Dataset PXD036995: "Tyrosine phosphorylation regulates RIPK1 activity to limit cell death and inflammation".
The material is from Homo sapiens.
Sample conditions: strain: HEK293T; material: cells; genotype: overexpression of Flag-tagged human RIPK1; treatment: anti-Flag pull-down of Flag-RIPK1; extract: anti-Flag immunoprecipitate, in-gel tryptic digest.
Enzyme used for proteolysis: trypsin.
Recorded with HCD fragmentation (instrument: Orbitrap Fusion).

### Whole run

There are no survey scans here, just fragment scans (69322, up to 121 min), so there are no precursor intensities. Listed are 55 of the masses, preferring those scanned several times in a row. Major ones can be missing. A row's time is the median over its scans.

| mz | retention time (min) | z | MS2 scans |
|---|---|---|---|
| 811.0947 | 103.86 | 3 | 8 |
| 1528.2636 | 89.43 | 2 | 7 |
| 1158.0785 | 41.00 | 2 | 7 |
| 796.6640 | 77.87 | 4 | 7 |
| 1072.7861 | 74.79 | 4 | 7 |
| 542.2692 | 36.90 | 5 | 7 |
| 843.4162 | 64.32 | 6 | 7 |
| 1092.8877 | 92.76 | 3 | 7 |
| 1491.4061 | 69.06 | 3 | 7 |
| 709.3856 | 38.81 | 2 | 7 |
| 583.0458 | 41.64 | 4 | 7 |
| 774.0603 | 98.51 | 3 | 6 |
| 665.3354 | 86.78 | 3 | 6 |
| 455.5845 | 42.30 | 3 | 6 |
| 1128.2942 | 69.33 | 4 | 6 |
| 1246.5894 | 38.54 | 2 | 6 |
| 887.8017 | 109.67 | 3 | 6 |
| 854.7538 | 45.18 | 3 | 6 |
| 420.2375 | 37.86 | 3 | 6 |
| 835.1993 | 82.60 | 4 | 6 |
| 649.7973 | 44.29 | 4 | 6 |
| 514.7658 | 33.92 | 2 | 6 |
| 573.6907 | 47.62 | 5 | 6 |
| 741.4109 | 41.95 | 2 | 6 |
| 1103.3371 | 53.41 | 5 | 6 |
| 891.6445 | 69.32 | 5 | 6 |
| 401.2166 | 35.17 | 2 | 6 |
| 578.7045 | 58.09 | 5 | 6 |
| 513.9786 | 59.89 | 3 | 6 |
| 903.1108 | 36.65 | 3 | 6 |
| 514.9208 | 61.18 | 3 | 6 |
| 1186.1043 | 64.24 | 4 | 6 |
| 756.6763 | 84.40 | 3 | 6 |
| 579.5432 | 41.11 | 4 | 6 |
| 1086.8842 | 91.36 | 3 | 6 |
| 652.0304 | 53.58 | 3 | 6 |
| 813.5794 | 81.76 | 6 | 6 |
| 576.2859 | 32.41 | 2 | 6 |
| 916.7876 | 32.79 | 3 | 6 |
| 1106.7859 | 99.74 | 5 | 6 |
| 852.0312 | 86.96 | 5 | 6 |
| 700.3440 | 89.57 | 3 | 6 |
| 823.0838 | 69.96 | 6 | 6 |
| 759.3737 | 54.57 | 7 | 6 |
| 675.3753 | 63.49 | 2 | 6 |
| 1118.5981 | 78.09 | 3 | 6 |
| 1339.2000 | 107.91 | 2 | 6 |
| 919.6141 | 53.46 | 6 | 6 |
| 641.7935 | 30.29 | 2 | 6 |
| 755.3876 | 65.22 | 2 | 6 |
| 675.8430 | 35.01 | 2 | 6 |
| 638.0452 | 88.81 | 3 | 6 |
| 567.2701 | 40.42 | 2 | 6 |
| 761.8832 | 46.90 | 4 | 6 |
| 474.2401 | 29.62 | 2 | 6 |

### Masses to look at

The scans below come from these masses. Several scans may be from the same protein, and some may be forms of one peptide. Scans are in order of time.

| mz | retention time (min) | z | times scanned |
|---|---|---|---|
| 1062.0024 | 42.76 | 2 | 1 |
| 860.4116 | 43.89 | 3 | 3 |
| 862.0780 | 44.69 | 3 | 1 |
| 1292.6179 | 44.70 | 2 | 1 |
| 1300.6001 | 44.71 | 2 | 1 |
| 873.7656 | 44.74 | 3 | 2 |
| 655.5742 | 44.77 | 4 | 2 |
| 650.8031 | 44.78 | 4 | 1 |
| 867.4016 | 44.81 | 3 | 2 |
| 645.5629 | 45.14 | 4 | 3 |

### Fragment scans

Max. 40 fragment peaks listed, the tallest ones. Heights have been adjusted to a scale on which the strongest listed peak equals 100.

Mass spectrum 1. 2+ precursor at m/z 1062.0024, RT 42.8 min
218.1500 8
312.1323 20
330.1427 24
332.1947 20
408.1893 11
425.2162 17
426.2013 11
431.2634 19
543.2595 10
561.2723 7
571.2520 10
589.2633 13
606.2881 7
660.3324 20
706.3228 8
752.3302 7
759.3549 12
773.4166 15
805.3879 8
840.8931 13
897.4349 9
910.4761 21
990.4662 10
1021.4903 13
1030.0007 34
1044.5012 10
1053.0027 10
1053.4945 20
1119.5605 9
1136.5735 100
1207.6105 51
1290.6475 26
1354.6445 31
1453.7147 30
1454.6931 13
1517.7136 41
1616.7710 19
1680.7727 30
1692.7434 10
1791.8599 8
Peak assignments: y(2) +AK (218.1500), y(3) +N (332.1947), y(4) +V (431.2634), y(6) +ND (660.3324), y(7) +L (773.4166), y(8) +H (910.4761), y(10) +PE (1136.5735), y(11) +A (1207.6105), y(12) +M(ox) (1354.6445), y(13) +Y (1517.7136), y(13) 2+ (759.3549), y(14) +Y (1680.7727), y(14) 2+ (840.8931), y(15) 2+ +L (897.4349), b(4) (330.1427), b(6) +LY (606.2881), b(15) (1692.7434), y(10)-NH3 (1119.5605), y(12)-CH4SO (1290.6475), y(13)-CH4SO (1453.7147), y(14)-CH4SO (1616.7710), b(4)-H2O (312.1323), b(5)-H2O (425.2162), b(5)-NH3 (426.2013), b(6)-NH3 (589.2633), b(7)-NH3 (752.3302), precursor-CH4SO 2+ (1030.0007), precursor-H2O 2+ (1053.0027), precursor-NH3 2+ (1053.4945), internal PEHLND (706.3228)
Leading candidate: NGGTLYYM(ox)APEHLNDVNAK
Confidence in the match: 99%

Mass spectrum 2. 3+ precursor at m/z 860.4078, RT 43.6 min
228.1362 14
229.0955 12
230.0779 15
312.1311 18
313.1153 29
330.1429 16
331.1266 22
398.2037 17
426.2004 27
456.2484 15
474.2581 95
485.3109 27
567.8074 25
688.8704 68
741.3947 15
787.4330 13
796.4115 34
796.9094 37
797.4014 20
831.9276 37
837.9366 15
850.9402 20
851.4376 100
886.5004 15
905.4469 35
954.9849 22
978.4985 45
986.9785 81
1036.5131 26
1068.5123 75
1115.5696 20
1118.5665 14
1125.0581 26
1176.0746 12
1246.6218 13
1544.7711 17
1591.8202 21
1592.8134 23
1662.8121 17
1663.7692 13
Peak assignments: y(4) (474.2581), y(7) +NAK (787.4330), y(8) +V (886.5004), y(10) +ND (1115.5696), y(14) (1591.8202), y(14) 2+ (796.4115), y(15) 2+ +A (831.9276), y(16) 2+ +M(ox) (905.4469), y(17) 2+ +Y (986.9785), y(18) 2+ +Y (1068.5123), y(19) 2+ +L (1125.0581), b(3) +N(deam)GG (230.0779), b(4) +T (331.1266), y(4)-H2O (456.2484), y(17)-CH4SO 2+ (954.9849), y(18)-CH4SO 2+ (1036.5131), b(4)-H2O (313.1153), b(5)-H2O (426.2004), internal LN (228.1362), y(14) 2+ iso1 (796.9094), y(14) iso1 (1592.8134)
Leading candidate: N(deam)GGTLYYM(ox)APEHLNDVNAKPTEK
Confidence in the match: 90%

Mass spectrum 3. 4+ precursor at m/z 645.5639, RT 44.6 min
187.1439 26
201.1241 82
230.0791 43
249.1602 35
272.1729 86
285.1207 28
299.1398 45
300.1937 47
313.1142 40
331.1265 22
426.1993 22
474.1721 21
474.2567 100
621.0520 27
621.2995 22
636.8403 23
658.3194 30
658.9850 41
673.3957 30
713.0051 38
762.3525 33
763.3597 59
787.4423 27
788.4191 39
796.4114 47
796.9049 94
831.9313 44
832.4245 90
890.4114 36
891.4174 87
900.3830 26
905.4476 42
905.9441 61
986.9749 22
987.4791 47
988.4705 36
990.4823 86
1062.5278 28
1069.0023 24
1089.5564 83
The same neutral mass as scan 2, in a different charge state. Recurring here: that scan's b(3), b(4), y(4), y(7), y(14) 2+, y(15) 2+, y(16) 2+ and y(17) 2+.
Peak assignments: y(4) (474.2567), y(6) +AK (673.3957), y(7) +N (787.4423), y(14) 2+ (796.4114), y(15) 2+ +A (831.9313), y(16) 2+ +M(ox) (905.4476), y(17) 2+ +Y (986.9749), y(17) 3+ (658.3194), b(3) +N(deam)GG (230.0791), b(4) +T (331.1265), b(4)-H2O (313.1142), b(5)-H2O (426.1993), internal YYM(ox) (474.1721), y(16) 2+ iso1 (905.9441), y(17) 2+ iso1 (987.4791)
Leading candidate: N(deam)GGTLYYM(ox)APEHLNDVNAKPTEK
Confidence in the match: 85%

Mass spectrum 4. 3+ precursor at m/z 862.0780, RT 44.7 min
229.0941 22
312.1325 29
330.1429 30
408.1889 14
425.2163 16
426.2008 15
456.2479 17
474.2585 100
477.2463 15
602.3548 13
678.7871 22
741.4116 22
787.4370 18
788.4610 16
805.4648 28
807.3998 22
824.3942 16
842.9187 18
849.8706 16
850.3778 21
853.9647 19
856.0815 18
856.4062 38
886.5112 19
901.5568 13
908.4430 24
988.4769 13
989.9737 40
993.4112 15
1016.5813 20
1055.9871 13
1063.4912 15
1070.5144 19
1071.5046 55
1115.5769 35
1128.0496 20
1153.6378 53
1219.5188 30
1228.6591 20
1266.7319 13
Against scan 2, this peptide measures about 5.01 Da heavier. Recurring here: scan 2's y(4), y(7), y(8) and y(10).
Peak assignments: y(4) (474.2585), y(5) +K (602.3548), y(7) +NA (787.4370), y(8) +V (886.5112), y(10) +ND (1115.5769), y(11) +L (1228.6591), y(14) 2+ +PE(na)H (807.3998), y(15) 2+ +A (842.9187), y(16) 2+ +M (908.4430), y(17) 2+ +Y (989.9737), y(18) 2+ +Y (1071.5046), y(19) 2+ +L (1128.0496), b(3) +NGG (229.0941), b(4) +T (330.1429), b(11) (1219.5188), b(12) 2+ +H (678.7871), b(15) 2+ +LND (849.8706), b(19) 2+ (1055.9871), y(4)-H2O (456.2479), b(4)-H2O (312.1325), b(5)-H2O (425.2163), b(5)-NH3 (426.2008), precursor-H2O 3+ (856.0815), precursor-NH3 3+ (856.4062), b(15) 2+ iso1 (850.3778)
Leading candidate: NGGTLYYMAPEHLNDVNAKPTEK, carrying a sodium ion in place of a proton (+21.982 Da) at an undetermined site
Confidence in the match: 90%

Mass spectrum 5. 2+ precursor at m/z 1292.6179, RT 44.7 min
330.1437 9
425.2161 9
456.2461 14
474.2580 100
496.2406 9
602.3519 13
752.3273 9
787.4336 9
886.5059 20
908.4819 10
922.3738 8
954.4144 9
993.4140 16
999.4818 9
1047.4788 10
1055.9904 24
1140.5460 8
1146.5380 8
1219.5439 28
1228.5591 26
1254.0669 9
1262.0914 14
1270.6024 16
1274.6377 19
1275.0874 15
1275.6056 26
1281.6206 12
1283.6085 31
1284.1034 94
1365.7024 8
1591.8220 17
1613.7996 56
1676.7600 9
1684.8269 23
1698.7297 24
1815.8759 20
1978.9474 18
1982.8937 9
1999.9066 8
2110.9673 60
Peak assignments: nothing assigned
Leading candidate: unassigned

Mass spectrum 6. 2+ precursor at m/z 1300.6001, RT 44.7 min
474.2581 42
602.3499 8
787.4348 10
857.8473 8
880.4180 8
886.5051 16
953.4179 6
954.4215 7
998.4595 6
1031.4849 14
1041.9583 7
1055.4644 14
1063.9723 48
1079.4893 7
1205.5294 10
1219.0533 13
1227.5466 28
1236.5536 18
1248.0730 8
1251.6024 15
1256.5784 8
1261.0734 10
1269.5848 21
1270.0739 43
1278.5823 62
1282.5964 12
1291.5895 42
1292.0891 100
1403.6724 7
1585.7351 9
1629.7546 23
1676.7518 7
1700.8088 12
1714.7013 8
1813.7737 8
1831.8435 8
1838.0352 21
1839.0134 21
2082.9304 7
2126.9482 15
Peak assignments: y(4) (474.2581), y(5) +K (602.3499), y(7) +NA (787.4348), y(8) +V (886.5051), y(12) (1403.6724), y(14) +PE (1629.7546), y(15) +A (1700.8088), y(16) +M (1831.8435), y(18) 2+ +YY (1079.4893), b(15) (1714.7013), b(15) 2+ (857.8473), b(16) +V (1813.7737), b(19) +NAK (2126.9482), b(19) 2+ (1063.9723), b(22) 2+ +PTE (1227.5466), b(9)-H2O (953.4179), b(9)-NH3 (954.4215), b(19)-NH3 2+ (1055.4644), b(22)-NH3 2+ (1219.0533), precursor-H2O 2+ (1291.5895), precursor-NH3 2+ (1292.0891)
Leading candidate: NGGTLYYMAPEHLNDVNAKPTEK and a calcium ion in place of two protons (+37.947 Da), position not fixed by the fragments
Confidence in the match: 40%

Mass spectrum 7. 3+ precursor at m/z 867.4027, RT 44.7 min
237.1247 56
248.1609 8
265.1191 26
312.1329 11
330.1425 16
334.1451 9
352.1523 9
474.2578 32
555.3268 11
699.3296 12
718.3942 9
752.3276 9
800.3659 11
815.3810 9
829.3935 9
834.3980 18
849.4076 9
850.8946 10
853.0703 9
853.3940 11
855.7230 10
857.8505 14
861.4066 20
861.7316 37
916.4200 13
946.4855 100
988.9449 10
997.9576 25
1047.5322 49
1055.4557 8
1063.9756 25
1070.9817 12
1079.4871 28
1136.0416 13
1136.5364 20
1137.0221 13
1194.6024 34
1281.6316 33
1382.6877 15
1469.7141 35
Peak assignments: y(4) (474.2578), y(14) 2+ (815.3810), y(15) 2+ +A (850.8946), y(16) 2+ +M (916.4200), y(17) 2+ +Y (997.9576), y(18) 2+ +Y (1079.4871), y(19) 2+ +L (1136.0416), b(4) (330.1425), b(15) 2+ (857.8505), b(19) 2+ (1063.9756), y(17)-H2O 2+ (988.9449), y(18)-NH3 2+ (1070.9817), b(4)-H2O (312.1329), b(7)-NH3 (752.3276), b(19)-NH3 2+ (1055.4557), precursor-H2O 3+ (861.4066), precursor-NH3 3+ (861.7316), y(19) 2+ iso1 (1136.5364)
Leading candidate: NGGTLYYMAPEHLNDVNAKPTEK plus a calcium ion in place of two protons (+37.947 Da), site not determined
Confidence in the match: 40%

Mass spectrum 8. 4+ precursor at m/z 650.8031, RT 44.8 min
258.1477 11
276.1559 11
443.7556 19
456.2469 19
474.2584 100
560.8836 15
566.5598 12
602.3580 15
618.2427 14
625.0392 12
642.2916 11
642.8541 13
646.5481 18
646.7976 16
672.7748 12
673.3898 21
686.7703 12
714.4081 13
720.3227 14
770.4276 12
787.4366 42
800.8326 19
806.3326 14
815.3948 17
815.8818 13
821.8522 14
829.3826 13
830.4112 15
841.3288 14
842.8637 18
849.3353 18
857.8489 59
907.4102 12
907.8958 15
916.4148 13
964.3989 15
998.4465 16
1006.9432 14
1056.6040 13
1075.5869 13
Peak assignments: y(2) +EK (276.1559), y(4) +PT (474.2584), y(5) +K (602.3580), y(6) +A (673.3898), y(7) +N (787.4366), y(8) 2+ +V (443.7556), y(14) 2+ (815.3948), y(16) 2+ +MA (916.4148), y(22) 3+ (829.3826), b(12) 2+ (686.7703), b(15) 2+ +LND (857.8489), b(17) 2+ +VN (964.3989), y(2)-H2O (258.1477), y(4)-H2O (456.2469), y(16)-H2O 2+ (907.4102), y(16)-NH3 2+ (907.8958), b(15)-NH3 2+ (849.3353), precursor-NH3 4+ (646.5481), precursor-NH3 4+ iso1 (646.7976)
Leading candidate: NGGTLYYMAPEHLNDVNAKPTEK with a calcium ion in place of two protons (+37.947 Da) (unlocalised)
Confidence in the match: 40%

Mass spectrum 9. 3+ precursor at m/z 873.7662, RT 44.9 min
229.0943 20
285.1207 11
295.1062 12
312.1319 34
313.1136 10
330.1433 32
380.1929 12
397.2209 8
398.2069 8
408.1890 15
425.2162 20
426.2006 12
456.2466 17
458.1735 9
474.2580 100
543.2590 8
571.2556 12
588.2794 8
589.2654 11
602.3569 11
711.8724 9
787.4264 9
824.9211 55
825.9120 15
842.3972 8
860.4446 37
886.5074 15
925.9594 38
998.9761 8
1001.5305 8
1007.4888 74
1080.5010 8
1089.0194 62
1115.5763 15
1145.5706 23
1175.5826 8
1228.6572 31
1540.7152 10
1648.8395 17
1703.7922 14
Against scan 4, this peptide measures about 35.06 Da heavier. Recurring here: scan 4's b(3), b(4), y(4), y(5), y(7), y(8), y(10) and y(11). Shifted by that mass, divided by the ion's charge: scan 4's y(14) 2+ to 824.9211, y(15) 2+ to 860.4446, y(16) 2+ to 925.9594, y(17) 2+ to 1007.4888, y(18) 2+ to 1089.0194.
Peak assignments: y(4) (474.2580), y(5) +K (602.3569), y(7) +NA (787.4264), y(8) +V (886.5074), y(9) +D (1001.5305), y(10) +N (1115.5763), y(11) +L (1228.6572), y(12) 2+ +H(cam) (711.8724), y(14) +PE (1648.8395), y(14) 2+ (824.9211), y(15) 2+ +A (860.4446), y(16) 2+ +M (925.9594), y(17) 2+ +Y (1007.4888), y(18) 2+ +Y (1089.0194), y(19) 2+ +L (1145.5706), b(3) +NGG (229.0943), b(4) +T (330.1433), y(4)-H2O (456.2466), y(17)-NH3 2+ (998.9761), y(18)-NH3 2+ (1080.5010), b(4)-H2O (312.1319), b(4)-NH3 (313.1136), b(5)-H2O (425.2162), b(5)-NH3 (426.2006), b(6)-H2O (588.2794), b(6)-NH3 (589.2654), internal YYM (458.1735)
Leading candidate: NGGTLYYMAPEH(cam)LNDVNAKPTEK
Confidence in the match: 85%

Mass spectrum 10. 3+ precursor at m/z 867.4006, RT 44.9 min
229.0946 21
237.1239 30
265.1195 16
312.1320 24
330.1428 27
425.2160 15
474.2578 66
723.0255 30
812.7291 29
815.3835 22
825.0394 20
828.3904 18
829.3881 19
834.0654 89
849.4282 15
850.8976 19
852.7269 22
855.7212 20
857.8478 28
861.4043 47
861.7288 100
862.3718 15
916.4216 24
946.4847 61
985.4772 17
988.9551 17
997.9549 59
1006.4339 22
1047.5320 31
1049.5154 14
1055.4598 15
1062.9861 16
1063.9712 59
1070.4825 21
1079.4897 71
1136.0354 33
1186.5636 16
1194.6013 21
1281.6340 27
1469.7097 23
Peak assignments: y(4) (474.2578), y(14) 2+ (815.3835), y(15) 2+ +A (850.8976), y(16) 2+ +M (916.4216), y(17) 2+ +Y (997.9549), y(18) 2+ +Y (1079.4897), y(19) 2+ +L (1136.0354), y(20) 2+ +T (1186.5636), y(22) 3+ +GG (829.3881), b(3) +NGG (229.0946), b(4) +T (330.1428), b(15) 2+ (857.8478), b(19) 2+ (1063.9712), y(17)-H2O 2+ (988.9551), y(18)-H2O 2+ (1070.4825), b(4)-H2O (312.1320), b(5)-H2O (425.2160), b(19)-NH3 2+ (1055.4598), precursor-H2O 3+ (861.4043), precursor-NH3 3+ (861.7288)
Leading candidate: NGGTLYYMAPEHLNDVNAKPTEK with a calcium ion in place of two protons (+37.947 Da) (unlocalised)
Confidence in the match: 40%

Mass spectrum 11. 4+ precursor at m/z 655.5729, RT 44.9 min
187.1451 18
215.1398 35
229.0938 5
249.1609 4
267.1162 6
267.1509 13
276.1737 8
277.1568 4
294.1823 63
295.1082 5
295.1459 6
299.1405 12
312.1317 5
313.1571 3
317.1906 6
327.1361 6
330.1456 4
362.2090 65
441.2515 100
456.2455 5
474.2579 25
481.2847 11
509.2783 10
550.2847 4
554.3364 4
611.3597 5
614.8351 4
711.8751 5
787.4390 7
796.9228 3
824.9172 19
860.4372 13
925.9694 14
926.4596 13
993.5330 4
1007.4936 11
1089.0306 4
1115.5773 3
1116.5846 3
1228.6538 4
The same neutral mass as scan 9, in a different charge state and at about the same time. Recurring here: that scan's y(10), y(11), y(12) 2+, y(14) 2+, y(15) 2+, y(16) 2+, y(17) 2+ and y(18) 2+.
Peak assignments: y(4) (474.2579), y(7) +NAK (787.4390), y(10) +NDV (1115.5773), y(11) +L (1228.6538), y(11) 2+ (614.8351), y(12) 2+ +H(cam) (711.8751), y(14) 2+ +PE (824.9172), y(14) 3+ (550.2847), y(15) 2+ +A (860.4372), y(16) 2+ +M (925.9694), y(17) 2+ +Y (1007.4936), y(18) 2+ +Y (1089.0306), b(3) +NGG (229.0938), b(4) +T (330.1456), y(4)-H2O (456.2455), b(4)-H2O (312.1317), y(10) iso1 (1116.5846)
Leading candidate: NGGTLYYMAPEH(cam)LNDVNAKPTEK
Confidence in the match: 85%

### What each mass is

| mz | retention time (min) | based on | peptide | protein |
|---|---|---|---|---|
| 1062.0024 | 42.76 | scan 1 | NGGTLYYM(ox)APEHLNDVNAK | RIPK1 |
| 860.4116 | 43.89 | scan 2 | N(deam)GGTLYYM(ox)APEHLNDVNAKPTEK | RIPK1 |
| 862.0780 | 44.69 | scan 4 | NGGTLYYMAPEHLNDVNAKPTEK, carrying a sodium ion in place of a proton (+21.982 Da) at an undetermined site | RIPK1 |
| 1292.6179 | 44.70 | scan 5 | not assigned | - |
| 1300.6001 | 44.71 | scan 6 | NGGTLYYMAPEHLNDVNAKPTEK plus a calcium ion in place of two protons (+37.947 Da), site not determined (only a guess) | RIPK1, if the peptide is right |
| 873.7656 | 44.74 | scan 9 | NGGTLYYMAPEH(cam)LNDVNAKPTEK | RIPK1 |
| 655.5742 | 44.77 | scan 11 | NGGTLYYMAPEH(cam)LNDVNAKPTEK | RIPK1 |
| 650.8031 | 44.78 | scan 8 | NGGTLYYMAPEHLNDVNAKPTEK with a calcium ion in place of two protons (+37.947 Da); the site is not settled (only a guess) | RIPK1, if the peptide is right |
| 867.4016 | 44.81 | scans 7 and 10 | NGGTLYYMAPEHLNDVNAKPTEK plus a calcium ion in place of two protons (+37.947 Da), site not determined (only a guess) | RIPK1, if the peptide is right |
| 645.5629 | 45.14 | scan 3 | N(deam)GGTLYYM(ox)APEHLNDVNAKPTEK | RIPK1 |

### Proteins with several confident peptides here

- Scans 1, 2, 3, 4, 9 and 11: 2 peptides of Receptor-interacting serine/threonine-protein kinase 1 (RIPK1, Q13546). These scans cover residues 186-208 of its 671 residues. Scans 6, 7, 8 and 10 may belong here too.